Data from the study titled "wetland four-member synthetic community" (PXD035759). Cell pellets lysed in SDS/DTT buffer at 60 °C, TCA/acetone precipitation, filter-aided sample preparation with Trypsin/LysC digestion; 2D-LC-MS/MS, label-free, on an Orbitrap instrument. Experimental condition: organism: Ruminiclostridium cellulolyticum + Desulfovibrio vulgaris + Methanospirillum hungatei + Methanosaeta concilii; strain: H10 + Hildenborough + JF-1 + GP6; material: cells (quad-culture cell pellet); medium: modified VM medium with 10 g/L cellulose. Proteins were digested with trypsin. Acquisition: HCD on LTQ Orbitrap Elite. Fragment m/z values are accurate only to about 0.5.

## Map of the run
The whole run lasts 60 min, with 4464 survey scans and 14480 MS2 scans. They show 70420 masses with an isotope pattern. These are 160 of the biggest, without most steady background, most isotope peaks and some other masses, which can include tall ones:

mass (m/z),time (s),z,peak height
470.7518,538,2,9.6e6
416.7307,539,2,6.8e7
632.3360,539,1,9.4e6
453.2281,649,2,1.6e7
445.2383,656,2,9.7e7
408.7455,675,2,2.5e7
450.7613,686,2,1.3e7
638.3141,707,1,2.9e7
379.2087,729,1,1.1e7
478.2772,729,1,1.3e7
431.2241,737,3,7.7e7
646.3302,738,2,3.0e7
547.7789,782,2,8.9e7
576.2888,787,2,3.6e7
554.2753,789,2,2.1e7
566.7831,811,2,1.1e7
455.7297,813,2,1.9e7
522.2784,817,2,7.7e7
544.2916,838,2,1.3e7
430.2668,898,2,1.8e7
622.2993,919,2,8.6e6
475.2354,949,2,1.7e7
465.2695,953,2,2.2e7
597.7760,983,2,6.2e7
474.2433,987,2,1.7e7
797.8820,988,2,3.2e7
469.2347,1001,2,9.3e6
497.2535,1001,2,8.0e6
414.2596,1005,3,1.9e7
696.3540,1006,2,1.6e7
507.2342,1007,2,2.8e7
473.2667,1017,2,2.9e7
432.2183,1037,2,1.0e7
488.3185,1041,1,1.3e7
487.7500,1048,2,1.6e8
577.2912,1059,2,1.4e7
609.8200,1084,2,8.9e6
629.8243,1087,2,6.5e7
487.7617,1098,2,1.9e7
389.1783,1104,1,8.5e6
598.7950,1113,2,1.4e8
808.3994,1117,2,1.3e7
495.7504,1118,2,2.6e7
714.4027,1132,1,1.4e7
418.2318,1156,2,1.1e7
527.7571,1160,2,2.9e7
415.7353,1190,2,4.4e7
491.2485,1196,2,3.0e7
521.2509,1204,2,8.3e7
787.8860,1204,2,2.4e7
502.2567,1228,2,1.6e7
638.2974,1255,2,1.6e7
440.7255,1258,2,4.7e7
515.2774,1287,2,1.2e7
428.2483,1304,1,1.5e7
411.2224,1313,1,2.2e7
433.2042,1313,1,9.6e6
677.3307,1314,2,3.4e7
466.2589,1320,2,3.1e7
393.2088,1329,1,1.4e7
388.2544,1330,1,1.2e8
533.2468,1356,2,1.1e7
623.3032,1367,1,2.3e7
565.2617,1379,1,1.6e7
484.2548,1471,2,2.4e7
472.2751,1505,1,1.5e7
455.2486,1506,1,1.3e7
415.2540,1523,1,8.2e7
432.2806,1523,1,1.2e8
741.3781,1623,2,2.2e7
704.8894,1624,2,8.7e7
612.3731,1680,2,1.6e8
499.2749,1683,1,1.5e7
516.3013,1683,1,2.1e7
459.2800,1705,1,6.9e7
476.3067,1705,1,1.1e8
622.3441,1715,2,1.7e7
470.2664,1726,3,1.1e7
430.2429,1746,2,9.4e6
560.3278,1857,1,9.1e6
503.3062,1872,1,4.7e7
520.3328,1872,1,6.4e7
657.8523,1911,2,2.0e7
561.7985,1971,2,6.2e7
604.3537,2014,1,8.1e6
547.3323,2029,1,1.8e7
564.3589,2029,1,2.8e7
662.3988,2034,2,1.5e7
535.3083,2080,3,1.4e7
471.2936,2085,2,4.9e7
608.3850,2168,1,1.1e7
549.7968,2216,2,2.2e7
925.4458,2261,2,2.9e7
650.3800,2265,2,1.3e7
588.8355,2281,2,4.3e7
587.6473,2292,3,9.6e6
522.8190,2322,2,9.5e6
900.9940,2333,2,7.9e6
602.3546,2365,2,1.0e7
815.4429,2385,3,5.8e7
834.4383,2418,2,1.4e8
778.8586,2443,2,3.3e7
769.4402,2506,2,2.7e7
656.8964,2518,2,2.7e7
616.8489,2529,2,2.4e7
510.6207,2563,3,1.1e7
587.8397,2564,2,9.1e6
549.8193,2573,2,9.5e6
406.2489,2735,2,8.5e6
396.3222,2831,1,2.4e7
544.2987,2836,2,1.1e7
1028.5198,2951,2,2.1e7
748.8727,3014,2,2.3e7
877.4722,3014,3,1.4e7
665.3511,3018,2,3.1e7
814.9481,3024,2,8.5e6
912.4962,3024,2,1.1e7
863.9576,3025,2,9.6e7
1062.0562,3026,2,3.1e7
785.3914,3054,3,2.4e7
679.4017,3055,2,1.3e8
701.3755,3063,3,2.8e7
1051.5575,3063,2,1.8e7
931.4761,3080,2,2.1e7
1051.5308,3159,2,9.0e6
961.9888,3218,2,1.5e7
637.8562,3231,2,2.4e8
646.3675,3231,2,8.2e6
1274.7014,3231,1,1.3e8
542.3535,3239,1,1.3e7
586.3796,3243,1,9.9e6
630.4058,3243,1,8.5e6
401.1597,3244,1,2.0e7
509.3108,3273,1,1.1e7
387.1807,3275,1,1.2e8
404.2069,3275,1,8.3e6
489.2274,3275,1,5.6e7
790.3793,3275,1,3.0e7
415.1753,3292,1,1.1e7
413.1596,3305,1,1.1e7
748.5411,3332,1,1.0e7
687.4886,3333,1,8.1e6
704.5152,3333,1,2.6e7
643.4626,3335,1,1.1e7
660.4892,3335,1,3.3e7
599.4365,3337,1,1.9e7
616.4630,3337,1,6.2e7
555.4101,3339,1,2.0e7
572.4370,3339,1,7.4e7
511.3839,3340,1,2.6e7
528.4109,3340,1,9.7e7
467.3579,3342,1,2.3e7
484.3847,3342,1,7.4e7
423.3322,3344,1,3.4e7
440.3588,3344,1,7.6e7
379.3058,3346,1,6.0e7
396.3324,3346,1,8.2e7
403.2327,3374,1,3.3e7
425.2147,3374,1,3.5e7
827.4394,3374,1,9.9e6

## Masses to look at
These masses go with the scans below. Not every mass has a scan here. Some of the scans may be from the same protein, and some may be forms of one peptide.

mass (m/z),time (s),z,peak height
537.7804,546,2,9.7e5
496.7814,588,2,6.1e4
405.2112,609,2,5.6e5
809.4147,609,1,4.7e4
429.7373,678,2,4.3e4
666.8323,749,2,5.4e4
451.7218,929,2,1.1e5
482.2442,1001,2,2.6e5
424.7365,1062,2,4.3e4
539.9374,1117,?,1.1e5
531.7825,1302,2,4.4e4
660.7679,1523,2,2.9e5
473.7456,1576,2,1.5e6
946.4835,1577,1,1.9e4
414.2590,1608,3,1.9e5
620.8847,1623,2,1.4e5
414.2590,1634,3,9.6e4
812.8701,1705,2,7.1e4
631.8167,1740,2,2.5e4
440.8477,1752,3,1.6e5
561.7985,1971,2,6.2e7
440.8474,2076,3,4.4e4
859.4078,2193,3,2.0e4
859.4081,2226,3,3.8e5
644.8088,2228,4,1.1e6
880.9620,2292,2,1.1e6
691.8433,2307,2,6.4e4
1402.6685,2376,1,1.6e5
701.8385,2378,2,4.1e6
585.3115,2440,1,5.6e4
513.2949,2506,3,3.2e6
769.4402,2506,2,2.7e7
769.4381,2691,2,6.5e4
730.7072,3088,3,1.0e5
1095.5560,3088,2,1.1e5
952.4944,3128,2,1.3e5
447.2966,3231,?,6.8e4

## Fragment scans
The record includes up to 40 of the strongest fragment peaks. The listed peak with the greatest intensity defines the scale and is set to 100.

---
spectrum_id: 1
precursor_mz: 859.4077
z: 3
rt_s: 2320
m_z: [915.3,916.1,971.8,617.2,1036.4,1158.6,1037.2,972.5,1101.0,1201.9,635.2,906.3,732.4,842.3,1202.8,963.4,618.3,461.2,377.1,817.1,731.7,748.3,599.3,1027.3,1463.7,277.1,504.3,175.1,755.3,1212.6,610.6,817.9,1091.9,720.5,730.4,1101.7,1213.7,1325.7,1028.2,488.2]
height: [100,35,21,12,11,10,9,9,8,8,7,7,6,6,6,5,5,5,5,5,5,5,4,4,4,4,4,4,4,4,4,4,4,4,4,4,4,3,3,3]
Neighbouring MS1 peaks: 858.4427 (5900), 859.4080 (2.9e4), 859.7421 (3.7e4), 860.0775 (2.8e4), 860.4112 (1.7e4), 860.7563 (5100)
Peak annotations: 504.3 -> y(4), 755.3 -> y(6) +HN, 1212.6 -> y(10), 1325.7 -> y(11) +I, 817.1 -> y(14)^2 +AVH, 915.3 -> y(16)^2 +PV, 610.6 -> y(16)^3, 971.8 -> y(17)^2 +I, 1036.4 -> y(18)^2 +E, 1101.0 -> y(19)^2 +E, 1201.9 -> y(21)^2 +SD, 175.1 -> b(2) +SS, 377.1 -> b(4) +SD, 635.2 -> b(6) +EE, 748.3 -> b(7) +I, 1101.7 -> b(20)^2, 488.2 -> b(5)-H2O, 730.4 -> b(7)-H2O, 617.2 -> b(6)-H2O or b(12)-H2O^2, 1213.7 -> y(10)+i
Putative peptide: SSSDEEIPVAVHINDIDHNEVEK (confident)

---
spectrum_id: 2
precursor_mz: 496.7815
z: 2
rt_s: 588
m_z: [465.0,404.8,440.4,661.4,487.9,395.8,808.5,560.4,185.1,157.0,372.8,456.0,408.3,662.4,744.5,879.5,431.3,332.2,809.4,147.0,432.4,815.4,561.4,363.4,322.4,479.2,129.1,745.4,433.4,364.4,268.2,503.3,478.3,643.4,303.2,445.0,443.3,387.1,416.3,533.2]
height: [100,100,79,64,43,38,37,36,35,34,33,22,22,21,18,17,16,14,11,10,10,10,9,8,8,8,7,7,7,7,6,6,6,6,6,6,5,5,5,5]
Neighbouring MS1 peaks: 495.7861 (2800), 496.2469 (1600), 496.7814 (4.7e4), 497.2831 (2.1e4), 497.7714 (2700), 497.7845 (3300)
Peak annotations: 147.0 -> y(1) +K, 303.2 -> y(2) +R, 416.3 -> y(3) +I, 503.3 -> y(4) +S, 560.4 -> y(5) +G, 661.4 -> y(6) +T, 808.5 -> y(7) +M(ox), 404.8 -> y(7)^2, 879.5 -> y(8) +A, 440.4 -> y(8)^2, 185.1 -> b(2) +LA, 332.2 -> b(3) +M(ox), 129.1 -> y(1)-H2O, 643.4 -> y(6)-H2O, 431.3 -> y(8)-H2O^2, 157.0 -> a(2), 487.9 -> p-H2O^2, 561.4 -> y(5)+i, 662.4 -> y(6)+i, 809.4 -> y(7)+i
Putative peptide: LAM(ox)TGSIRK (confident)

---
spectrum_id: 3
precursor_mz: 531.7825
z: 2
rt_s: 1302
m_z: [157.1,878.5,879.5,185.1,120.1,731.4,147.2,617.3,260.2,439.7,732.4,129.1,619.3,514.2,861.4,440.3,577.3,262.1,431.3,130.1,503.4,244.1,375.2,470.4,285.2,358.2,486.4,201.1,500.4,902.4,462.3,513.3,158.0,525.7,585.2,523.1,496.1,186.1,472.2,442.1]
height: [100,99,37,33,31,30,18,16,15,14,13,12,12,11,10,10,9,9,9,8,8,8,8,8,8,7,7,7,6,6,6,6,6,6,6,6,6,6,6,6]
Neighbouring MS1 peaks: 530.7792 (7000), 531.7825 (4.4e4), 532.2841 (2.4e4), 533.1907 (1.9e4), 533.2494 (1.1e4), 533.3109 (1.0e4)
Peak annotations: 147.2 -> y(1) +K, 260.2 -> y(2) +I, 375.2 -> y(3) +D, 503.4 -> y(4) +Q, 617.3 -> y(5) +N, 731.4 -> y(6) +N, 878.5 -> y(7) +F, 439.7 -> y(7)^2, 185.1 -> b(2) +AI, 129.1 -> y(1)-H2O, 358.2 -> y(3)-NH3, 486.4 -> y(4)-NH3, 861.4 -> y(7)-NH3, 157.1 -> a(2), 120.1 -> F immonium, 732.4 -> y(6)+i, 879.5 -> y(7)+i
Putative peptide: AIFNNQDIK (confident)

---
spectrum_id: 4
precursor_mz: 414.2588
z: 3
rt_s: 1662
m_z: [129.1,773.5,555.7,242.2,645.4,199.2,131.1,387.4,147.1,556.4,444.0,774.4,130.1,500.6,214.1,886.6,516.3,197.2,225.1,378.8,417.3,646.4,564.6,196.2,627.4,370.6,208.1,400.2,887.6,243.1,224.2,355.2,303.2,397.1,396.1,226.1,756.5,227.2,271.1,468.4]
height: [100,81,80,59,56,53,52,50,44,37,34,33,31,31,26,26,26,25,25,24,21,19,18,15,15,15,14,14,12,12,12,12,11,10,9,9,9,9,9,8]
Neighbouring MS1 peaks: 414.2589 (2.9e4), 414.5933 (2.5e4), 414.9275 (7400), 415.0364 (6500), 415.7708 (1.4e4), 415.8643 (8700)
Peak annotations: 147.1 -> y(1) +K, 303.2 -> y(3) +GV, 417.3 -> y(4) +N, 516.3 -> y(5) +V, 645.4 -> y(6) +E, 773.5 -> y(7) +K, 387.4 -> y(7)^2, 886.6 -> y(8) +I, 444.0 -> y(8)^2, 500.6 -> y(9)^2 +I, 564.6 -> y(10)^2 +Q, 242.2 -> b(2) +LQ, 355.2 -> b(3) +I, 468.4 -> b(4) +I, 129.1 -> y(1)-H2O, 400.2 -> y(4)-NH3, 756.5 -> y(7)-NH3, 224.2 -> b(2)-H2O, 225.1 -> b(2)-NH3, 214.1 -> a(2), 646.4 -> y(6)+i, 774.4 -> y(7)+i, 887.6 -> y(8)+i
Putative peptide: LQIIKEVNGVK (confident)

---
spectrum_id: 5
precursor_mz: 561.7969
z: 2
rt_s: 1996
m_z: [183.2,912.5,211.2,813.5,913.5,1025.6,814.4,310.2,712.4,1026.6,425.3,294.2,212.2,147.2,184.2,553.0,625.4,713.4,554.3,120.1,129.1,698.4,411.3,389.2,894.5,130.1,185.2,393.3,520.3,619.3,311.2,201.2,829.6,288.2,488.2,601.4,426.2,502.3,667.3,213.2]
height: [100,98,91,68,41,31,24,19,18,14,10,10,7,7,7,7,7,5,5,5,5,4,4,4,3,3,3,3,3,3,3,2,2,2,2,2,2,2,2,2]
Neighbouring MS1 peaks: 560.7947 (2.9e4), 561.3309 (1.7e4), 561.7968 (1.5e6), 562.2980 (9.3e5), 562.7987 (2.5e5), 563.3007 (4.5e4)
Peak annotations: 147.2 -> y(1) +K, 294.2 -> y(2) +F, 425.3 -> y(3) +M, 554.3 -> y(4) +E, 625.4 -> y(5) +A, 712.4 -> y(6) +S, 813.5 -> y(7) +T, 912.5 -> y(8) +V, 1025.6 -> y(9) +L, 211.2 -> b(2) +PL, 310.2 -> b(3) +V, 411.3 -> b(4) +T, 698.4 -> b(7) +SAE, 829.6 -> b(8) +M, 129.1 -> y(1)-H2O, 894.5 -> y(8)-H2O, 393.3 -> b(4)-H2O, 183.2 -> a(2), 553.0 -> p-H2O^2, 120.1 -> F immonium, 426.2 -> y(3)+i, 713.4 -> y(6)+i, 814.4 -> y(7)+i, 913.5 -> y(8)+i, 1026.6 -> y(9)+i
Putative peptide: PLVTSAEMFK (confident)

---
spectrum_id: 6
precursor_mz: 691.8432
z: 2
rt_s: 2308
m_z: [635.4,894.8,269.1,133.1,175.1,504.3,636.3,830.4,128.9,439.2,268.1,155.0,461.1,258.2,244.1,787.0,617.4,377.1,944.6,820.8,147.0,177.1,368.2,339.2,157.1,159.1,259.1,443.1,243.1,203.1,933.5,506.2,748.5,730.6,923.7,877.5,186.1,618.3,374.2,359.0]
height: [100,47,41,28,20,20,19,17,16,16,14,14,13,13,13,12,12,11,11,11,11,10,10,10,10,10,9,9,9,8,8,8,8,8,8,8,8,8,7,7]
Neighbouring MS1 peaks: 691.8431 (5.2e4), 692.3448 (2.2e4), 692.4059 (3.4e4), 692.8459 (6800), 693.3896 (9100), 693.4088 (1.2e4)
Peak annotations: 269.1 -> y(2) +HI, 368.2 -> y(3) +V, 439.2 -> y(4) +A, 635.4 -> y(6) +PV, 748.5 -> y(7) +I, 877.5 -> y(8) +E, 175.1 -> b(2) +SS, 377.1 -> b(4) +SD, 506.2 -> b(5) +E, 730.6 -> y(7)-H2O, 157.1 -> b(2)-H2O, 244.1 -> b(3)-H2O, 359.0 -> b(4)-H2O, 147.0 -> a(2), 617.4 -> y(6)-H2O or b(12)-H2O^2, 636.3 -> y(6)+i
Putative peptide: SSSDEEIPVAVHI (confident)

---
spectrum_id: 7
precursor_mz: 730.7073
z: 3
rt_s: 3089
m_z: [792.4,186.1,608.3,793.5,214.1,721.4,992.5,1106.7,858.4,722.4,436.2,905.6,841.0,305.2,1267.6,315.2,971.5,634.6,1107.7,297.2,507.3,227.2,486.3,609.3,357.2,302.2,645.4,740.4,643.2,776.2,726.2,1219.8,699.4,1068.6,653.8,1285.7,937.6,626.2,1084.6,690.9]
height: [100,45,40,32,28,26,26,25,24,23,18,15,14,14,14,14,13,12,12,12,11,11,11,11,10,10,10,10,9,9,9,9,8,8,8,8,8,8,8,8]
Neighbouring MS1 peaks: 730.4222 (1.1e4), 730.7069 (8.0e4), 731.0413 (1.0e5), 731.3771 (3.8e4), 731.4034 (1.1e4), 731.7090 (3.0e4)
Peak annotations: 305.2 -> y(3) +TGK, 436.2 -> y(4) +M, 507.3 -> y(5) +A, 608.3 -> y(6) +T, 721.4 -> y(7) +I, 792.4 -> y(8) +A, 905.6 -> y(9) +I, 992.5 -> y(10) +S, 1106.7 -> y(11) +N, 1219.8 -> y(12) +L, 214.1 -> b(2) +NV, 315.2 -> b(3) +T, 858.4 -> b(8), 971.5 -> b(9) +L, 486.3 -> b(9)^2, 1084.6 -> b(10) +L, 1285.7 -> b(12) +NS, 643.2 -> b(12)^2, 297.2 -> b(3)-H2O, 690.9 -> b(13)-H2O^2, 186.1 -> a(2) or y(2)-H2O, 609.3 -> y(6)+i, 793.5 -> y(8)+i, 1107.7 -> y(11)+i
Putative peptide: NVTANDQDLLNSIAITAMTGK (confident)

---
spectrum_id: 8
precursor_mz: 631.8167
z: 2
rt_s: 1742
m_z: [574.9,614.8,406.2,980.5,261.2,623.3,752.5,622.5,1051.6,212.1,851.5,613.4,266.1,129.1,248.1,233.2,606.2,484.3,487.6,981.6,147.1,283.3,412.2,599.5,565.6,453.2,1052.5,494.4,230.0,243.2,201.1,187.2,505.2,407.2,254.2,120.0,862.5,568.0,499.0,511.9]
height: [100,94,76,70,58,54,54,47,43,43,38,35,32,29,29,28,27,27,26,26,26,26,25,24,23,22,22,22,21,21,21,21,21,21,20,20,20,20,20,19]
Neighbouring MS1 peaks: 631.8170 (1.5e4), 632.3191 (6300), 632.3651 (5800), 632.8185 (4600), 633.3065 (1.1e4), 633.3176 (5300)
Peak annotations: 147.1 -> y(1) +K, 248.1 -> y(2) +T, 494.4 -> y(4) +FV, 623.3 -> y(5) +E, 752.5 -> y(6) +E, 851.5 -> y(7) +V, 980.5 -> y(8) +E, 1051.6 -> y(9) +A, 574.9 -> y(10)^2 +P, 212.1 -> b(2) +NP, 283.3 -> b(3) +A, 412.2 -> b(4) +E, 129.1 -> y(1)-H2O, 606.2 -> y(5)-NH3, 266.1 -> b(3)-NH3, 622.5 -> p-H2O^2, 120.0 -> F immonium, 981.6 -> y(8)+i, 1052.5 -> y(9)+i
Putative peptide: NPAEVEEFVTK (confident)

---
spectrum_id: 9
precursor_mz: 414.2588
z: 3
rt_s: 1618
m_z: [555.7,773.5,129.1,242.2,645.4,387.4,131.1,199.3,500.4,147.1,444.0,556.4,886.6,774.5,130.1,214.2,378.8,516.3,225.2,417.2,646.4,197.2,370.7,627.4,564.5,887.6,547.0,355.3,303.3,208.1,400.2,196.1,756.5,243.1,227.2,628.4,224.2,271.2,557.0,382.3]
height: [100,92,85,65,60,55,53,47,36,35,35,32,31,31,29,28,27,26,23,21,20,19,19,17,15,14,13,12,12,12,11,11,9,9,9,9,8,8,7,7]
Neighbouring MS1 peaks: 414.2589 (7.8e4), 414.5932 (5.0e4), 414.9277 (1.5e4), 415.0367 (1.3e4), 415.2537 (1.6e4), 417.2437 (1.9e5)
Same precursor as scan 4. The peaks in common include scan 4's y(5), y(6), y(7), y(7)^2, y(8), y(8)^2, y(9)^2 and y(10)^2.
Peak annotations: 147.1 -> y(1) +K, 303.3 -> y(3) +GV, 417.2 -> y(4) +N, 516.3 -> y(5) +V, 645.4 -> y(6) +E, 773.5 -> y(7) +K, 387.4 -> y(7)^2, 886.6 -> y(8) +I, 444.0 -> y(8)^2, 500.4 -> y(9)^2 +I, 564.5 -> y(10)^2 +Q, 242.2 -> b(2) +LQ, 355.3 -> b(3) +I, 129.1 -> y(1)-H2O, 400.2 -> y(4)-NH3, 627.4 -> y(6)-H2O, 756.5 -> y(7)-NH3, 224.2 -> b(2)-H2O, 225.2 -> b(2)-NH3, 214.2 -> a(2), 628.4 -> y(6)-H2O+i, 646.4 -> y(6)+i, 774.5 -> y(7)+i, 887.6 -> y(8)+i
Putative peptide: LQIIKEVNGVK (confident)

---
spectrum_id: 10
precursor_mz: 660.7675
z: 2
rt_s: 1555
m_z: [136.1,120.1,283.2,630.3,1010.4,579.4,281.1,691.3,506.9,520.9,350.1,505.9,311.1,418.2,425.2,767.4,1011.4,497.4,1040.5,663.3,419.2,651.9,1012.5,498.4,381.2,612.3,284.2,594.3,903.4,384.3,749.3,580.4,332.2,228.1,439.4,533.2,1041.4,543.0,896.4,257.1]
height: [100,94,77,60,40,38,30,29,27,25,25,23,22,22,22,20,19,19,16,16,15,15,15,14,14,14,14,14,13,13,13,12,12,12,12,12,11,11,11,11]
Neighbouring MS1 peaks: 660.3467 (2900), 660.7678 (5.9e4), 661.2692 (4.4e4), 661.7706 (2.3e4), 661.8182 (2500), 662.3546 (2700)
Peak annotations: 281.1 -> y(2) +FD, 418.2 -> y(3) +H, 533.2 -> y(4) +D, 630.3 -> y(5) +P, 767.4 -> y(6) +H, 384.3 -> y(6)^2, 896.4 -> y(7) +E, 1010.4 -> y(8) +N, 505.9 -> y(8)^2, 579.4 -> y(9)^2 +F, 311.1 -> b(2) +YF, 425.2 -> b(3) +N, 691.3 -> b(5) +EH, 903.4 -> b(7) +PD, 1040.5 -> b(8) +H, 520.9 -> b(8)^2, 594.3 -> b(9)^2 +F, 612.3 -> y(5)-H2O, 749.3 -> y(6)-H2O, 283.2 -> a(2), 651.9 -> p-H2O^2, 120.1 -> F immonium, 1011.4 -> y(8)+i, 1041.4 -> b(8)+i
Putative peptide: YFNEHPDHFD (confident)

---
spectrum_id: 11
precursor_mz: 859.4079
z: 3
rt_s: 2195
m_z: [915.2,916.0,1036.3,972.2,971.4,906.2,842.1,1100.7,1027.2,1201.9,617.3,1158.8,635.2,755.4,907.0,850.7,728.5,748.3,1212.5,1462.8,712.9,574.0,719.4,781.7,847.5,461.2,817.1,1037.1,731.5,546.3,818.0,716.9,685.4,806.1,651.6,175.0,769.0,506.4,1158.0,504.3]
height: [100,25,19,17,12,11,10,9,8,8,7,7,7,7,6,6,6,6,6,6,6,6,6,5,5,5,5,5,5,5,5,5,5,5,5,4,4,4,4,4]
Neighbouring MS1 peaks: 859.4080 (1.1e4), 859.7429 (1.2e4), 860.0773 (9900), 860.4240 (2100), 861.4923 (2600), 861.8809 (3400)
Same precursor as scan 1, but 2 min earlier. Recurring here: that scan's y(4), y(6), y(10), y(14)^2, y(16)^2, y(18)^2, y(19)^2 and y(21)^2.
Peak annotations: 504.3 -> y(4), 755.4 -> y(6) +HN, 1212.5 -> y(10), 1462.8 -> y(12) +HI, 817.1 -> y(14)^2 +AV, 915.2 -> y(16)^2 +PV, 1036.3 -> y(18)^2 +EI, 1100.7 -> y(19)^2 +E, 1158.0 -> y(20)^2 +D, 1201.9 -> y(21)^2 +S, 175.0 -> b(2) +SS, 635.2 -> b(6), 748.3 -> b(7) +I, 906.2 -> y(16)-H2O^2, 1027.2 -> y(18)-H2O^2
Putative peptide: SSSDEEIPVAVHINDIDHNEVEK (confident)

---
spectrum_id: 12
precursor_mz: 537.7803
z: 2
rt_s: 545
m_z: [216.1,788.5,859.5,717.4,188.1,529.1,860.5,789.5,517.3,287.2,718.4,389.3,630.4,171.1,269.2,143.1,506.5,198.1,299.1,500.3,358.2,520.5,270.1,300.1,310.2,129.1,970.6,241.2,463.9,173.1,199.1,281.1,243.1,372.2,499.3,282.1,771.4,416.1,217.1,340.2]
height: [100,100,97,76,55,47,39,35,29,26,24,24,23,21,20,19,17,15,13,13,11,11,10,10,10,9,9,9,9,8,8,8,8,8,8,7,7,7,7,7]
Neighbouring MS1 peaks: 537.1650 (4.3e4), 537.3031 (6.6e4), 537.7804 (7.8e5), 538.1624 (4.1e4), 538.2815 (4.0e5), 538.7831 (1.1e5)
Peak annotations: 389.3 -> y(3) +NQK, 517.3 -> y(4) +Q, 630.4 -> y(5) +I, 717.4 -> y(6) +S, 788.5 -> y(7) +A, 859.5 -> y(8) +A, 216.1 -> b(2) +NT, 287.2 -> b(3) +A, 358.2 -> b(4) +A, 129.1 -> y(1)-H2O, 372.2 -> y(3)-NH3, 499.3 -> y(4)-H2O, 500.3 -> y(4)-NH3, 771.4 -> y(7)-NH3, 198.1 -> b(2)-H2O, 269.2 -> b(3)-H2O, 340.2 -> b(4)-H2O, 188.1 -> a(2), 529.1 -> p-H2O^2, 718.4 -> y(6)+i, 789.5 -> y(7)+i, 860.5 -> y(8)+i
Putative peptide: NTAASIQNQK (confident)

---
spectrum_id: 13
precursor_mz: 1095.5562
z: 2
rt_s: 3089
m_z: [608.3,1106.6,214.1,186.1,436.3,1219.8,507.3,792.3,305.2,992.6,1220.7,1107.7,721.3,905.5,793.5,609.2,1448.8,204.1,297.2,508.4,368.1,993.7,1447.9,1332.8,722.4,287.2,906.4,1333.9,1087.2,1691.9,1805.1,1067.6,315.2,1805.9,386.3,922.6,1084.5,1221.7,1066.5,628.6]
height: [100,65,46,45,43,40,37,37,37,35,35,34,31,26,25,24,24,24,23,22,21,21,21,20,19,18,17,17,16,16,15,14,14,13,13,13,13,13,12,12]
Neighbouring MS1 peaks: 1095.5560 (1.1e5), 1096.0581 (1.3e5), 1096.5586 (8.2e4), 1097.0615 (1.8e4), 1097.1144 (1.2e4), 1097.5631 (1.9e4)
Same neutral mass as scan 7, at another charge and at about the same time. The peaks in common include scan 7's y(5), y(6), y(7), y(8), y(9), y(10), y(11) and y(12).
Peak annotations: 204.1 -> y(2) +GK, 305.2 -> y(3) +T, 436.3 -> y(4) +M, 507.3 -> y(5) +A, 608.3 -> y(6) +T, 721.3 -> y(7) +I, 792.3 -> y(8) +A, 905.5 -> y(9) +I, 992.6 -> y(10) +S, 1106.6 -> y(11) +N, 1219.8 -> y(12) +L, 1332.8 -> y(13) +L, 1447.9 -> y(14) +D, 1805.1 -> y(17) +NDQ, 214.1 -> b(2) +NV, 315.2 -> b(3) +T, 386.3 -> b(4) +A, 1084.5 -> b(10), 297.2 -> b(3)-H2O, 368.1 -> b(4)-H2O, 1066.5 -> b(10)-H2O, 1067.6 -> b(10)-NH3, 186.1 -> a(2), 287.2 -> a(3) or y(3)-H2O, 609.2 -> y(6)+i, 906.4 -> y(9)+i, 993.7 -> y(10)+i, 1107.7 -> y(11)+i, 1220.7 -> y(12)+i, 1333.9 -> y(13)+i, 1805.9 -> y(17)+i
Putative peptide: NVTANDQDLLNSIAITAMTGK (confident)

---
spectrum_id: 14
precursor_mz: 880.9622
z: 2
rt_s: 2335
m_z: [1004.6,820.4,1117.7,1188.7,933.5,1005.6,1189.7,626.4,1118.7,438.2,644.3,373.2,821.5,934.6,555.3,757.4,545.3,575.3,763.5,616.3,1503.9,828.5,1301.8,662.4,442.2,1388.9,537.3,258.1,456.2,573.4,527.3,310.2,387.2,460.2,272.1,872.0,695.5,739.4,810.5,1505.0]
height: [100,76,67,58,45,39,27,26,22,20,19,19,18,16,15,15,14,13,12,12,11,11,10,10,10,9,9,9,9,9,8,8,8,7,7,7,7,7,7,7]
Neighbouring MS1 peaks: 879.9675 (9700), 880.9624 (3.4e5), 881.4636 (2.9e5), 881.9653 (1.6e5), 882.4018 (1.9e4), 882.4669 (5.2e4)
Peak annotations: 310.2 -> y(2) +YK, 438.2 -> y(4) +GA, 575.3 -> y(5) +H, 662.4 -> y(6) +S, 763.5 -> y(7) +T, 820.4 -> y(8) +G, 933.5 -> y(9) +I, 1004.6 -> y(10) +A, 1117.7 -> y(11) +I, 1188.7 -> y(12) +A, 1301.8 -> y(13) +L, 1388.9 -> y(14) +S, 1503.9 -> y(15) +D, 258.1 -> b(3) +TGV, 373.2 -> b(4) +D, 460.2 -> b(5) +S, 573.4 -> b(6) +L, 644.3 -> b(7) +A, 757.4 -> b(8) +I, 828.5 -> b(9) +A, 442.2 -> b(5)-H2O, 555.3 -> b(6)-H2O, 626.4 -> b(7)-H2O, 739.4 -> b(8)-H2O, 810.5 -> b(9)-H2O, 545.3 -> a(6), 872.0 -> p-H2O^2, 821.5 -> y(8)+i, 934.6 -> y(9)+i, 1005.6 -> y(10)+i, 1118.7 -> y(11)+i, 1189.7 -> y(12)+i, 1505.0 -> y(15)+i
Putative peptide: TGVDSLAIAIGTSHGAYK (confident)

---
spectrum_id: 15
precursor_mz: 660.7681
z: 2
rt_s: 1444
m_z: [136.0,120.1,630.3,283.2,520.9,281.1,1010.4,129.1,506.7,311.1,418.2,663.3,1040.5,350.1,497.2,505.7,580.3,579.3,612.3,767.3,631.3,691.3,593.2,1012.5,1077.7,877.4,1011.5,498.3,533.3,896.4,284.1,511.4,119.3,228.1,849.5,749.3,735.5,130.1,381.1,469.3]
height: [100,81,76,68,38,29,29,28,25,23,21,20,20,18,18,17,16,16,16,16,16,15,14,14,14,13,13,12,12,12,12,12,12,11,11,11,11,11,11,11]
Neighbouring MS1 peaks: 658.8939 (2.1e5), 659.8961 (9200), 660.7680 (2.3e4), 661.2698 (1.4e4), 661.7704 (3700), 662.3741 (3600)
Same precursor as scan 10, but 2 min earlier. The peaks in common include that scan's y(3), y(4), y(5), y(6), y(7), y(8), y(8)^2 and y(9)^2.
Peak annotations: 281.1 -> y(2) +FD, 418.2 -> y(3) +H, 533.3 -> y(4) +D, 630.3 -> y(5) +P, 767.3 -> y(6) +H, 896.4 -> y(7) +E, 1010.4 -> y(8) +N, 505.7 -> y(8)^2, 579.3 -> y(9)^2 +F, 311.1 -> b(2) +YF, 691.3 -> b(5) +NEH, 1040.5 -> b(8) +PDH, 520.9 -> b(8)^2, 612.3 -> y(5)-H2O, 749.3 -> y(6)-H2O, 283.2 -> a(2), 663.3 -> a(5), 1012.5 -> a(8), 120.1 -> F immonium, 631.3 -> y(5)+i, 1011.5 -> y(8)+i
Putative peptide: YFNEHPDHFD (confident)

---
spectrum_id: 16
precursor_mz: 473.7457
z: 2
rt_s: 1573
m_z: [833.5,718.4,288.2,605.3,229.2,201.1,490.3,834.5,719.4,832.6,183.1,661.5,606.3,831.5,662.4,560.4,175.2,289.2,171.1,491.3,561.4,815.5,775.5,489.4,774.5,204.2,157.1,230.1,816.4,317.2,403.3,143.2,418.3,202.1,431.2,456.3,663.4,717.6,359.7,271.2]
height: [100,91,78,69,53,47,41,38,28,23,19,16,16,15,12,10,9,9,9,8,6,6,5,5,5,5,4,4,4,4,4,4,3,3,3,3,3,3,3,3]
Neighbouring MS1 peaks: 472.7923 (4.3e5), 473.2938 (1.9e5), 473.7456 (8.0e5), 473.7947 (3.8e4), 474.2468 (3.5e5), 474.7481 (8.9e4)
Peak annotations: 175.2 -> y(1) +R, 288.2 -> y(2) +L, 403.3 -> y(3) +D, 490.3 -> y(4) +S, 605.3 -> y(5) +D, 718.4 -> y(6) +I, 359.7 -> y(6)^2, 833.5 -> y(7) +N(deam), 229.2 -> b(2) +IN(deam), 157.1 -> y(1)-H2O, 271.2 -> y(2)-NH3, 815.5 -> y(7)-H2O, 201.1 -> a(2), 491.3 -> y(4)+i, 606.3 -> y(5)+i, 719.4 -> y(6)+i, 834.5 -> y(7)+i
Putative peptide: IN(deam)IDSDLR (confident)

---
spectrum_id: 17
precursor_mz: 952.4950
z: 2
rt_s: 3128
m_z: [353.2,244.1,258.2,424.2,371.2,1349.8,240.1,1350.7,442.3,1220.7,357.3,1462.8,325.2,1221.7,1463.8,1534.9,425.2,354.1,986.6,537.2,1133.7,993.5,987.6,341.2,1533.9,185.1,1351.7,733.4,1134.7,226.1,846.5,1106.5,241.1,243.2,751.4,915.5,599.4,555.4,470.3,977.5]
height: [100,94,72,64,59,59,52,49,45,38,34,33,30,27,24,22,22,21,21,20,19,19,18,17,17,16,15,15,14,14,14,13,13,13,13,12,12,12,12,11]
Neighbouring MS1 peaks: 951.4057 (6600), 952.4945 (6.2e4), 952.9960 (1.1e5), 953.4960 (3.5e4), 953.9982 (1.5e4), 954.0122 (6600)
Peak annotations: 244.1 -> y(2) +PK, 357.3 -> y(3) +I, 470.3 -> y(4) +I, 599.4 -> y(5) +E, 915.5 -> y(8) +NAM, 986.6 -> y(9) +A, 1133.7 -> y(10) +F, 1220.7 -> y(11) +S, 1349.8 -> y(12) +E, 1462.8 -> y(13) +I, 1533.9 -> y(14) +A, 258.2 -> b(2) +EQ, 371.2 -> b(3) +L, 442.3 -> b(4) +A, 555.4 -> b(5) +I, 226.1 -> y(2)-H2O, 240.1 -> b(2)-H2O, 353.2 -> b(3)-H2O, 424.2 -> b(4)-H2O, 537.2 -> b(5)-H2O, 1134.7 -> y(10)+i, 1221.7 -> y(11)+i, 1350.7 -> y(12)+i, 1463.8 -> y(13)+i
Putative peptide: EQLAIESFANAMEIIPK (confident)

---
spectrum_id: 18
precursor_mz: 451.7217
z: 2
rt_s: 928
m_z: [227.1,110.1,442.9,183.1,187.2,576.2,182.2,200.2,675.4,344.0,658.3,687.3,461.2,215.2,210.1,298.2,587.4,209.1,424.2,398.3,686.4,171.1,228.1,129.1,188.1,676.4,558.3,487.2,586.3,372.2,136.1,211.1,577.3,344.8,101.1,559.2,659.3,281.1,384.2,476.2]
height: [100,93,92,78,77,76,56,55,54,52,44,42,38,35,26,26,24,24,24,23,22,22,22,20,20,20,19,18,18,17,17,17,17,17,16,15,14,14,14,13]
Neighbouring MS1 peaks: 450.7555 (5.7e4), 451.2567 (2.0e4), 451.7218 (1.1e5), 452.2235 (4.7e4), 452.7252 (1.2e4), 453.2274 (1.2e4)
Peak annotations: 227.1 -> y(2) +HA, 298.2 -> y(3) +A, 461.2 -> y(4) +Y, 576.2 -> y(5) +D, 675.4 -> y(6) +V, 228.1 -> b(2) +QV, 209.1 -> y(2)-H2O, 558.3 -> y(5)-H2O, 210.1 -> b(2)-H2O, 424.2 -> b(4)-H2O, 587.4 -> b(5)-H2O, 658.3 -> b(6)-H2O, 101.1 -> a(1), 200.2 -> a(2), 442.9 -> p-H2O^2, 110.1 -> H immonium, 136.1 -> Y immonium, 577.3 -> y(5)+i
Putative peptide: QVVDYAHA (confident)

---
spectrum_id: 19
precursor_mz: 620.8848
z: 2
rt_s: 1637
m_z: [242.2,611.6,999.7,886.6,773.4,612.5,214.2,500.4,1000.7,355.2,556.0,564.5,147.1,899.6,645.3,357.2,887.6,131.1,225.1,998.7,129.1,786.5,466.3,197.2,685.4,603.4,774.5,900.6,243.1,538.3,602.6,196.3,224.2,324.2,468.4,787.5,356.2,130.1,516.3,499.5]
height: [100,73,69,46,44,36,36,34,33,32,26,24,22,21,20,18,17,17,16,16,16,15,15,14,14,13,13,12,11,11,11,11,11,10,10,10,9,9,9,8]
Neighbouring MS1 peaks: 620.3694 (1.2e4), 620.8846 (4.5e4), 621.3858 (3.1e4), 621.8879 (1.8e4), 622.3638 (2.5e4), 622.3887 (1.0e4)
Same neutral mass as scan 4, at another charge and at about the same time. Recurring here: that scan's b(4), y(1), y(5), y(6), y(7), y(8), y(9)^2 and y(10)^2.
Peak annotations: 147.1 -> y(1) +K, 516.3 -> y(5), 645.3 -> y(6) +E, 773.4 -> y(7) +K, 886.6 -> y(8) +I, 999.7 -> y(9) +I, 500.4 -> y(9)^2, 564.5 -> y(10)^2 +Q, 242.2 -> b(2) +LQ, 355.2 -> b(3) +I, 468.4 -> b(4) +I, 129.1 -> y(1)-H2O, 499.5 -> y(5)-NH3, 224.2 -> b(2)-H2O, 225.1 -> b(2)-NH3, 214.2 -> a(2), 611.6 -> p-H2O^2, 356.2 -> b(3)+i, 774.5 -> y(7)+i, 887.6 -> y(8)+i, 1000.7 -> y(9)+i
Putative peptide: LQIIKEVNGVK (confident)

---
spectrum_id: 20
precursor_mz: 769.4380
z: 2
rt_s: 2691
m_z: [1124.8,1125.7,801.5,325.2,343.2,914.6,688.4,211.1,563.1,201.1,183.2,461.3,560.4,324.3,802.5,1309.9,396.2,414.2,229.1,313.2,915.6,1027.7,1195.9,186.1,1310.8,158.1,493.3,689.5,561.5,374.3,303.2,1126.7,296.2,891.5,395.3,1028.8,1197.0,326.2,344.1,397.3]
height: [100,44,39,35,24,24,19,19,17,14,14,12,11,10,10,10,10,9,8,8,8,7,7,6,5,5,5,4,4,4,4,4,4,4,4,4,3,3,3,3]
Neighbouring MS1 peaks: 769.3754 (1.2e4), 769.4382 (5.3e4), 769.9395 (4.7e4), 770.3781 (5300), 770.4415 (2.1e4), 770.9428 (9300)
Peak annotations: 303.2 -> y(3) +GAR, 374.3 -> y(4) +A, 461.3 -> y(5) +S, 560.4 -> y(6) +V, 688.4 -> y(7) +Q, 801.5 -> y(8) +L, 914.6 -> y(9) +I, 1027.7 -> y(10) +L, 1124.8 -> y(11) +P, 563.1 -> y(11)^2, 1195.9 -> y(12) +A, 1309.9 -> y(13) +N, 229.1 -> b(2) +EV, 343.2 -> b(3) +N, 414.2 -> b(4) +A, 158.1 -> y(1)-NH3, 211.1 -> b(2)-H2O, 325.2 -> b(3)-H2O, 396.2 -> b(4)-H2O, 493.3 -> b(5)-H2O, 201.1 -> a(2), 561.5 -> y(6)+i, 689.5 -> y(7)+i, 802.5 -> y(8)+i, 915.6 -> y(9)+i, 1028.8 -> y(10)+i, 1125.7 -> y(11)+i, 1197.0 -> y(12)+i, 1310.8 -> y(13)+i
Putative peptide: EVNAPLILQVSAGAR (confident)

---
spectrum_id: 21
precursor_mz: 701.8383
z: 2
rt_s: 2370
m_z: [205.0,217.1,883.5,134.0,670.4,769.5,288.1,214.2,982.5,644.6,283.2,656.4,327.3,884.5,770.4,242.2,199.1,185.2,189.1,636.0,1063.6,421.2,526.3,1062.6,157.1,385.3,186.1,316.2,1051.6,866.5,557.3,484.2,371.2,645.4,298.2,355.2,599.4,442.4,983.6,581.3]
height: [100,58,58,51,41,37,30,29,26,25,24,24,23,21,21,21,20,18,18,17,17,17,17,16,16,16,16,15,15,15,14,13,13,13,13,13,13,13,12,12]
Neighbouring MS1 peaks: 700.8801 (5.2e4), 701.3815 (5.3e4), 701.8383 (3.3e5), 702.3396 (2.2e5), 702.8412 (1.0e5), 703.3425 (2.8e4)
Peak annotations: 134.0 -> y(1) +D, 205.0 -> y(2) +A, 421.2 -> y(4) +SE, 185.2 -> b(2) +LA, 242.2 -> b(3) +G, 355.2 -> b(4) +I, 484.2 -> b(5) +E, 599.4 -> b(6) +D, 670.4 -> b(7) +A, 769.5 -> b(8) +V, 883.5 -> b(9) +N, 982.5 -> b(10) +V, 316.2 -> y(3)-H2O, 581.3 -> b(6)-H2O, 866.5 -> b(9)-NH3, 1051.6 -> b(11)-H2O, 157.1 -> a(2), 214.2 -> a(3), 327.3 -> a(4), 770.4 -> b(8)+i, 884.5 -> b(9)+i, 983.6 -> b(10)+i
Putative peptide: LAGIEDAVNVSEAD (confident)

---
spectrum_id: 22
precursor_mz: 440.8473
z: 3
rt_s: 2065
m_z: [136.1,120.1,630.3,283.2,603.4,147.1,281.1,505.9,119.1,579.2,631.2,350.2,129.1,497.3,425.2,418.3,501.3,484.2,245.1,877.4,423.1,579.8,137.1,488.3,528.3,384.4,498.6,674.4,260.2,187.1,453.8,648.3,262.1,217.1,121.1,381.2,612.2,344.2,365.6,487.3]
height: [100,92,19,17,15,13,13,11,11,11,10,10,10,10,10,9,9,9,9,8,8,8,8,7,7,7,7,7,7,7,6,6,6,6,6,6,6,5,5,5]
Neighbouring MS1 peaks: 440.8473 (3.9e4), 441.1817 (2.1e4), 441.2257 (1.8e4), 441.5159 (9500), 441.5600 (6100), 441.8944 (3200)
The same neutral mass as scan 10, in a different charge state, but 8 min later. Shared peaks include that scan's b(3), y(2), y(3), y(5), y(6)^2, y(8)^2 and y(9)^2.
Peak annotations: 281.1 -> y(2) +FD, 418.3 -> y(3) +H, 630.3 -> y(5) +PD, 384.4 -> y(6)^2 +H, 505.9 -> y(8)^2 +NE, 579.2 -> y(9)^2 +F, 425.2 -> b(3) +YFN, 612.2 -> y(5)-H2O, 674.4 -> b(5)-NH3, 283.2 -> a(2), 120.1 -> F immonium, 136.1 -> Y immonium, 631.2 -> y(5)+i
Putative peptide: YFNEHPDHFD (confident)

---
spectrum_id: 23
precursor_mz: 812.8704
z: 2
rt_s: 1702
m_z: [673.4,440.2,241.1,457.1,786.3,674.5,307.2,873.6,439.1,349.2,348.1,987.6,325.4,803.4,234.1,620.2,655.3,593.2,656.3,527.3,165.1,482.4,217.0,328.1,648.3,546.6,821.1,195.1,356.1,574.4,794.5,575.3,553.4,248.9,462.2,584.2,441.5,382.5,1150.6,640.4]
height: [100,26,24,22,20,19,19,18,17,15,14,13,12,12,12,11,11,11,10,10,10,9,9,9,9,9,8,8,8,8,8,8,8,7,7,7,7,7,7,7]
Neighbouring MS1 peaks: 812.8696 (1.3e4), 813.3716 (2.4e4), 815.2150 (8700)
Peak annotations: 234.1 -> y(2) +SK, 349.2 -> y(3) +N(deam), 462.2 -> y(4) +I, 673.4 -> y(6) +PN, 786.3 -> y(7) +I, 873.6 -> y(8) +S, 987.6 -> y(9) +N, 1150.6 -> y(10) +Y, 655.3 -> y(6)-H2O, 241.1 -> b(2)-H2O, 356.1 -> b(3)-H2O, 457.1 -> b(4)-H2O, 620.2 -> b(5)-H2O, 674.5 -> y(6)+i
Putative peptide: EEDTYNSIPNIN(deam)SK (probable) or EEDTYNSIPN(deam)INSK (unlikely)
Same sequence; the site is what is uncertain.

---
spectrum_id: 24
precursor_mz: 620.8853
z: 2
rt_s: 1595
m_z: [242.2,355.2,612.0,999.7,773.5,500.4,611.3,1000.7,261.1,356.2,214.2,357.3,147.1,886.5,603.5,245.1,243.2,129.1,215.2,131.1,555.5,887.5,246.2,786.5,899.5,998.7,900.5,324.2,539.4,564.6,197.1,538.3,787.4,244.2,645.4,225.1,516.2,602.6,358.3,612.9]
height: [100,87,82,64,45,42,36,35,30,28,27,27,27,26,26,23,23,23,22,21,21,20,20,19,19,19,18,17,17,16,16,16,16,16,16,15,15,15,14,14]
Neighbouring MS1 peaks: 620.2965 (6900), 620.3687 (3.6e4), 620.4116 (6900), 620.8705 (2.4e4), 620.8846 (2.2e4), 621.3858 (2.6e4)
The same precursor as scan 19. Shared peaks include that scan's y(1), y(5), y(6), y(7), y(8), y(9), y(9)^2 and y(10)^2.
Peak annotations: 147.1 -> y(1) +K, 246.2 -> y(2) +V, 516.2 -> y(5) +VNG, 645.4 -> y(6) +E, 773.5 -> y(7) +K, 886.5 -> y(8) +I, 999.7 -> y(9) +I, 500.4 -> y(9)^2, 564.6 -> y(10)^2 +Q, 242.2 -> b(2) +LQ, 355.2 -> b(3) +I, 129.1 -> y(1)-H2O, 555.5 -> y(10)-H2O^2, 225.1 -> b(2)-NH3, 214.2 -> a(2), 612.0 -> p-H2O^2, 356.2 -> b(3)+i, 1000.7 -> y(9)+i
Putative peptide: LQIIKEVNGVK (confident)

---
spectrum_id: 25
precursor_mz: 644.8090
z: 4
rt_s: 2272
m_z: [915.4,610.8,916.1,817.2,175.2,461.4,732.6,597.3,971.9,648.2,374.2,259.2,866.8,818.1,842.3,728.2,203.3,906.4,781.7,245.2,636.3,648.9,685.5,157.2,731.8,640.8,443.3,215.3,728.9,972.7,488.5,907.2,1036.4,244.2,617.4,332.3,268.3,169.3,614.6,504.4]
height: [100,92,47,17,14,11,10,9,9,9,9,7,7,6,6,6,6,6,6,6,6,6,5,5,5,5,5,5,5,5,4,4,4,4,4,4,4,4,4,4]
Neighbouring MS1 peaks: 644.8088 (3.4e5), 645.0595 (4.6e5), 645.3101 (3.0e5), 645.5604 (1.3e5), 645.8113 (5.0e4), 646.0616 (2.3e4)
Same neutral mass as scan 11, in a different charge state. Shared peaks include scan 11's b(2), y(4), y(14)^2 and y(16)^2.
Peak annotations: 504.4 -> y(4), 731.8 -> y(12)^2, 781.7 -> y(13)^2 +V, 817.2 -> y(14)^2 +A, 866.8 -> y(15)^2 +V, 915.4 -> y(16)^2 +P, 971.9 -> y(17)^2 +I, 648.2 -> y(17)^3, 175.2 -> b(2) +SS, 259.2 -> y(2)-NH3
Putative peptide: SSSDEEIPVAVHINDIDHNEVEK (probable)

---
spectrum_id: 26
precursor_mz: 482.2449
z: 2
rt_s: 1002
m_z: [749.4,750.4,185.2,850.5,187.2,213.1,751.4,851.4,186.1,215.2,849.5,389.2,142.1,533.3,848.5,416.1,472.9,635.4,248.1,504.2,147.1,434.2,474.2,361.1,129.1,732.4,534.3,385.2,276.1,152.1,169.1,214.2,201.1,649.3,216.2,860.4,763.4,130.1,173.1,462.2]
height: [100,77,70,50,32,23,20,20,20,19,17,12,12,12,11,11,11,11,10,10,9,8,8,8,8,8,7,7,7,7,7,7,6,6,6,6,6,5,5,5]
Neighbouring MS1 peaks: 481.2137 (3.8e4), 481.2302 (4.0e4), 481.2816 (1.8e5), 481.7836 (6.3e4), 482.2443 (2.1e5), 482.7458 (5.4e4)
Peak annotations: 147.1 -> y(1) +K, 276.1 -> y(2) +E, 389.2 -> y(3) +I, 504.2 -> y(4) +D, 635.4 -> y(5) +M, 749.4 -> y(6) +N, 850.5 -> y(7) +T, 215.2 -> b(2) +LT, 129.1 -> y(1)-H2O, 732.4 -> y(6)-NH3, 187.2 -> a(2), 851.4 -> y(7)+i
Putative peptide: LTNMDIEK (confident)

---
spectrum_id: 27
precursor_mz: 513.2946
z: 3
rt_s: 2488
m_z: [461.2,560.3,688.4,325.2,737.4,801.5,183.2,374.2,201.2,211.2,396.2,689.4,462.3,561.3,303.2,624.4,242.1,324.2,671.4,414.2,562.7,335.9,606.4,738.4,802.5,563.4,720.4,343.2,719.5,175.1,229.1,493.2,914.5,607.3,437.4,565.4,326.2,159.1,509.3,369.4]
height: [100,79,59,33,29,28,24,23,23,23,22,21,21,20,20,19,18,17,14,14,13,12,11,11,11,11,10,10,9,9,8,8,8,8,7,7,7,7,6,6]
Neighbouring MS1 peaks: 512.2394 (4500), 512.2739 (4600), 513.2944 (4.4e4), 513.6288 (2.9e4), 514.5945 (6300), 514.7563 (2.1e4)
The same neutral mass as scan 20, in a different charge state, but 3 min earlier. Recurring here: scan 20's b(4), y(3), y(4), y(5), y(6), y(7), y(8) and y(9).
Peak annotations: 175.1 -> y(1) +R, 303.2 -> y(3) +GA, 374.2 -> y(4) +A, 461.2 -> y(5) +S, 560.3 -> y(6) +V, 688.4 -> y(7) +Q, 801.5 -> y(8) +L, 914.5 -> y(9) +I, 229.1 -> b(2) +EV, 343.2 -> b(3) +N, 414.2 -> b(4) +A, 624.4 -> b(6) +PL, 737.4 -> b(7) +I, 369.4 -> b(7)^2, 671.4 -> y(7)-NH3, 335.9 -> y(7)-H2O^2, 211.2 -> b(2)-H2O, 325.2 -> b(3)-H2O, 396.2 -> b(4)-H2O, 493.2 -> b(5)-H2O, 606.4 -> b(6)-H2O, 719.5 -> b(7)-H2O, 720.4 -> b(7)-NH3, 201.2 -> a(2), 462.3 -> y(5)+i, 561.3 -> y(6)+i, 689.4 -> y(7)+i, 738.4 -> b(7)+i, 802.5 -> y(8)+i
Putative peptide: EVNAPLILQVSAGAR (confident)

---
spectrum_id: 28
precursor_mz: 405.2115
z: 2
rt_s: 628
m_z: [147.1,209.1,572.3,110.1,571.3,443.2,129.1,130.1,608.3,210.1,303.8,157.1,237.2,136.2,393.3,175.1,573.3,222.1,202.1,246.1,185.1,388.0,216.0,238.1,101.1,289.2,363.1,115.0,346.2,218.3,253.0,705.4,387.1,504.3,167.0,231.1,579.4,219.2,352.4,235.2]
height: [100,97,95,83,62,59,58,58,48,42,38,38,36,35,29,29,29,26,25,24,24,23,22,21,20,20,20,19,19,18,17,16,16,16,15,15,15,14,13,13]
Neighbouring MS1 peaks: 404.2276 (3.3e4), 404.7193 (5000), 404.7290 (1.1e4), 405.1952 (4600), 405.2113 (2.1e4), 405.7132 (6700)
Peak annotations: 147.1 -> y(1) +K, 246.1 -> y(2) +V, 393.3 -> y(3) +F, 608.3 -> y(5) +SQ, 202.1 -> b(2) +SN, 289.2 -> b(3) +S, 129.1 -> y(1)-H2O, 504.3 -> y(4)-NH3, 185.1 -> b(2)-NH3
Putative peptide: SNSQFVK (confident)

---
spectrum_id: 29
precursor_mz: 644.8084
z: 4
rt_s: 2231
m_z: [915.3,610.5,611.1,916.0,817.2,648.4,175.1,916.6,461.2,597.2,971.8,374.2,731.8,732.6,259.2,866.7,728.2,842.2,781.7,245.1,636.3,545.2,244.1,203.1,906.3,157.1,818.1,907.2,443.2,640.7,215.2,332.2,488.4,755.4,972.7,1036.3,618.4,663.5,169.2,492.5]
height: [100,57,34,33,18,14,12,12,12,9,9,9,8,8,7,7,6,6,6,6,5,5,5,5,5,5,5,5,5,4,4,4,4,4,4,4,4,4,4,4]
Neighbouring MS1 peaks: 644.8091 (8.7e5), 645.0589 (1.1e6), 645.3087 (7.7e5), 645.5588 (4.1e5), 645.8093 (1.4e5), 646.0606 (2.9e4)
Same precursor as scan 25. The peaks in common include scan 25's b(2), y(12)^2, y(13)^2, y(14)^2, y(15)^2, y(16)^2, y(17)^2 and y(17)^3.
Peak annotations: 618.4 -> y(5), 755.4 -> y(6) +H, 663.5 -> y(11)^2, 731.8 -> y(12)^2 +H, 781.7 -> y(13)^2 +V, 817.2 -> y(14)^2 +A, 866.7 -> y(15)^2 +V, 915.3 -> y(16)^2 +P, 610.5 -> y(16)^3, 971.8 -> y(17)^2 +I, 648.4 -> y(17)^3, 1036.3 -> y(18)^2 +E, 175.1 -> b(2) +SS, 259.2 -> y(2)-NH3, 157.1 -> b(2)-H2O, 244.1 -> b(3)-H2O
Putative peptide: SSSDEEIPVAVHINDIDHNEVEK (confident)

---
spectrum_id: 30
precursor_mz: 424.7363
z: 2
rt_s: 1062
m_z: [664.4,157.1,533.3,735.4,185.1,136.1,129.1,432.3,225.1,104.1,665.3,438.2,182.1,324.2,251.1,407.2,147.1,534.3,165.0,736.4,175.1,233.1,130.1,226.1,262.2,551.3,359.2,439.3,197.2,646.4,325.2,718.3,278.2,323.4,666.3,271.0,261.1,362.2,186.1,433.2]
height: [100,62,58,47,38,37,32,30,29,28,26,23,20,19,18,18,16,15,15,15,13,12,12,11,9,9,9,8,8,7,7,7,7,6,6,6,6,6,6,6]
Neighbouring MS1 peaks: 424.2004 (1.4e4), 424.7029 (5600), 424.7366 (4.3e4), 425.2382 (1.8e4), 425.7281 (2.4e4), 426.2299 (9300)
Against scan 2, this peptide measures about 144.09 Da lighter. Shared peaks include scan 2's b(2). Shifted by that mass: that scan's y(7) to 664.4 (y(6) here), y(8) to 735.4 (y(7) here).
Peak annotations: 175.1 -> y(1) +R, 432.3 -> y(4) +GSI, 533.3 -> y(5) +T, 664.4 -> y(6) +M, 735.4 -> y(7) +A, 185.1 -> b(2) +LA, 718.3 -> y(7)-NH3, 157.1 -> a(2), 104.1 -> M immonium, 433.2 -> y(4)+i, 534.3 -> y(5)+i, 665.3 -> y(6)+i, 736.4 -> y(7)+i
Putative peptide: LAMTGSIR (confident)

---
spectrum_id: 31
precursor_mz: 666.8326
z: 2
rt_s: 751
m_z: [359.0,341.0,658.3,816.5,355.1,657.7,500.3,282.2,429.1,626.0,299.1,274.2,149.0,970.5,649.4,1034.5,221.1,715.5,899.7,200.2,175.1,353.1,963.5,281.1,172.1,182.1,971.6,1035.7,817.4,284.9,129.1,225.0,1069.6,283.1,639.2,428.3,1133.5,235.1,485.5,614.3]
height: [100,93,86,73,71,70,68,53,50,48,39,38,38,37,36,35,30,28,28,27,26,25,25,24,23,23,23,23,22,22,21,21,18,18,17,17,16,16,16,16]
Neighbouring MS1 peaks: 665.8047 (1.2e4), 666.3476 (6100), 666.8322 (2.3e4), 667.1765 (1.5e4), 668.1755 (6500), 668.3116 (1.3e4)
Peak annotations: 175.1 -> y(1) +R, 274.2 -> y(2) +V, 500.3 -> y(4) +PE, 614.3 -> y(5) +N, 715.5 -> y(6) +T, 816.5 -> y(7) +T, 963.5 -> y(8) +M(ox), 1034.5 -> y(9) +A, 1133.5 -> y(10) +V, 200.2 -> b(2) +QA, 299.1 -> b(3) +V, 182.1 -> b(2)-H2O, 281.1 -> b(3)-H2O, 282.2 -> b(3)-NH3, 353.1 -> b(4)-NH3, 172.1 -> a(2), 657.7 -> p-H2O^2, 817.4 -> y(7)+i, 1035.7 -> y(9)+i
Putative peptide: QAVAM(ox)TTNPEVR (confident)

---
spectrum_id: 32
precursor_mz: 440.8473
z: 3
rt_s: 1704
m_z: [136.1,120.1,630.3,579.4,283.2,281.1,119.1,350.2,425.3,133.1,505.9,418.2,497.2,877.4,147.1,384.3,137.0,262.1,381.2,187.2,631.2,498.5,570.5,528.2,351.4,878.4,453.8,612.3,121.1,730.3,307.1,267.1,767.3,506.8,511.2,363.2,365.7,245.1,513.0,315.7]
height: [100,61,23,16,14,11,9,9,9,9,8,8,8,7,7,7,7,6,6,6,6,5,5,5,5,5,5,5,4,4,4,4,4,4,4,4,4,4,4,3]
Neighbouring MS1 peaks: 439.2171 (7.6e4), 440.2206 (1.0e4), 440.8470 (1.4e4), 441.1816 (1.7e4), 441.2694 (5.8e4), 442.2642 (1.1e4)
Same precursor as scan 22, but 6 min earlier. The peaks in common include that scan's b(3), y(2), y(3), y(5), y(6)^2, y(8)^2 and y(9)^2.
Peak annotations: 281.1 -> y(2) +FD, 418.2 -> y(3) +H, 267.1 -> y(4)^2 +D, 630.3 -> y(5) +P, 315.7 -> y(5)^2, 767.3 -> y(6) +H, 384.3 -> y(6)^2, 505.9 -> y(8)^2 +NE, 579.4 -> y(9)^2 +F, 425.3 -> b(3) +YFN, 612.3 -> y(5)-H2O, 283.2 -> a(2), 120.1 -> F immonium, 136.1 -> Y immonium, 631.2 -> y(5)+i
Putative peptide: YFNEHPDHFD (confident)

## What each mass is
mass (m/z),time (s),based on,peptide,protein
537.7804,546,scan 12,NTAASIQNQK,panB
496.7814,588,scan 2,LAM(ox)TGSIRK,Fructose-bisphosphate aldolase (B8I4R0)
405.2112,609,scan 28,SNSQFVK,Peptidase S8 and S53 subtilisin kexin sedolisin (B8I0G0)
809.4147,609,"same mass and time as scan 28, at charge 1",SNSQFVK,Peptidase S8 and S53 subtilisin kexin sedolisin (B8I0G0)
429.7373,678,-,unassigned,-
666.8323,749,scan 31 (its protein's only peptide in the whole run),QAVAM(ox)TTNPEVR,Rubrerythrin diiron-binding domain-containing protein (Q729F3) (rests on one peptide)
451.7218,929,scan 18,QVVDYAHA,Fructose-bisphosphate aldolase (B8I4R0)
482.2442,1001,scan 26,LTNMDIEK,Peptidase S8 and S53 subtilisin kexin sedolisin (B8I0G0)
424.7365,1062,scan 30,LAMTGSIR,Fructose-bisphosphate aldolase (B8I4R0)
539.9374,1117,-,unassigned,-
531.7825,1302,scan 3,AIFNNQDIK,Peptidase S8 and S53 subtilisin kexin sedolisin (B8I0G0)
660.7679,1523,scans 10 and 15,YFNEHPDHFD,Fructose-bisphosphate aldolase (B8I4R0)
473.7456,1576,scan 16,IN(deam)IDSDLR,Fructose-bisphosphate aldolase (B8I4R0)
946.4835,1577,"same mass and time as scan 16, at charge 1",IN(deam)IDSDLR,Fructose-bisphosphate aldolase (B8I4R0)
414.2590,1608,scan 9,LQIIKEVNGVK,Peptidase S8 and S53 subtilisin kexin sedolisin (B8I0G0)
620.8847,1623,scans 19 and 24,LQIIKEVNGVK,Peptidase S8 and S53 subtilisin kexin sedolisin (B8I0G0)
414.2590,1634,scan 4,LQIIKEVNGVK,Peptidase S8 and S53 subtilisin kexin sedolisin (B8I0G0)
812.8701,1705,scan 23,EEDTYNSIPNIN(deam)SK (site uncertain),Peptidase S8 and S53 subtilisin kexin sedolisin (B8I0G0)
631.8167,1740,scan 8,NPAEVEEFVTK,Fructose-bisphosphate aldolase (B8I4R0)
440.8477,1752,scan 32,YFNEHPDHFD,Fructose-bisphosphate aldolase (B8I4R0)
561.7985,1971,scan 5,PLVTSAEMFK,Fructose-bisphosphate aldolase (B8I4R0)
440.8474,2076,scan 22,YFNEHPDHFD,Fructose-bisphosphate aldolase (B8I4R0)
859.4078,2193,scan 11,SSSDEEIPVAVHINDIDHNEVEK,Peptidase S8 and S53 subtilisin kexin sedolisin (B8I0G0)
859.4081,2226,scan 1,SSSDEEIPVAVHINDIDHNEVEK,Peptidase S8 and S53 subtilisin kexin sedolisin (B8I0G0)
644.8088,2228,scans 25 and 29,SSSDEEIPVAVHINDIDHNEVEK,Peptidase S8 and S53 subtilisin kexin sedolisin (B8I0G0)
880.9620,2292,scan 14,TGVDSLAIAIGTSHGAYK,Fructose-bisphosphate aldolase (B8I4R0)
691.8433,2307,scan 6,SSSDEEIPVAVHI,Peptidase S8 and S53 subtilisin kexin sedolisin (B8I0G0)
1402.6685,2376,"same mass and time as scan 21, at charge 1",LAGIEDAVNVSEAD,Fructose-bisphosphate aldolase (B8I4R0)
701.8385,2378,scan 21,LAGIEDAVNVSEAD,Fructose-bisphosphate aldolase (B8I4R0)
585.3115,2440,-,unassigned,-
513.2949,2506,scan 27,EVNAPLILQVSAGAR,Fructose-bisphosphate aldolase (B8I4R0)
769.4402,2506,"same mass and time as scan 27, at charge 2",EVNAPLILQVSAGAR,Fructose-bisphosphate aldolase (B8I4R0)
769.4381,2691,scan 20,EVNAPLILQVSAGAR,Fructose-bisphosphate aldolase (B8I4R0)
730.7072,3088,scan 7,NVTANDQDLLNSIAITAMTGK,thsA
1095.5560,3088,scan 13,NVTANDQDLLNSIAITAMTGK,thsA
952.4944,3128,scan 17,EQLAIESFANAMEIIPK,thsA
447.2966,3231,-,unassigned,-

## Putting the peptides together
- Scans 1, 3, 4, 6, 9, 11, 19, 23, 24, 25, 26, 28 and 29: 7 peptides of Peptidase S8 and S53 subtilisin kexin sedolisin (Ccel_3196, B8I0G0). These scans cover residues 44-54, 58-66, 104-126, 163-169, 191-198 and 217-230 of its 632 residues.
- Scans 2, 5, 8, 10, 14, 15, 16, 18, 20, 21, 22, 27, 30 and 32: 10 peptides of Fructose-bisphosphate aldolase (Ccel_2222, B8I4R0). These scans cover residues 2-11, 40-54, 119-126, 138-151, 156-184 and 255-281 of its 311 residues.
- Scans 7, 13 and 17: 2 peptides of Thermosome subunit alpha (thsA, F4BUI2, Methanothrix soehngenii). These scans cover residues 146-166 and 431-447 of its 551 residues.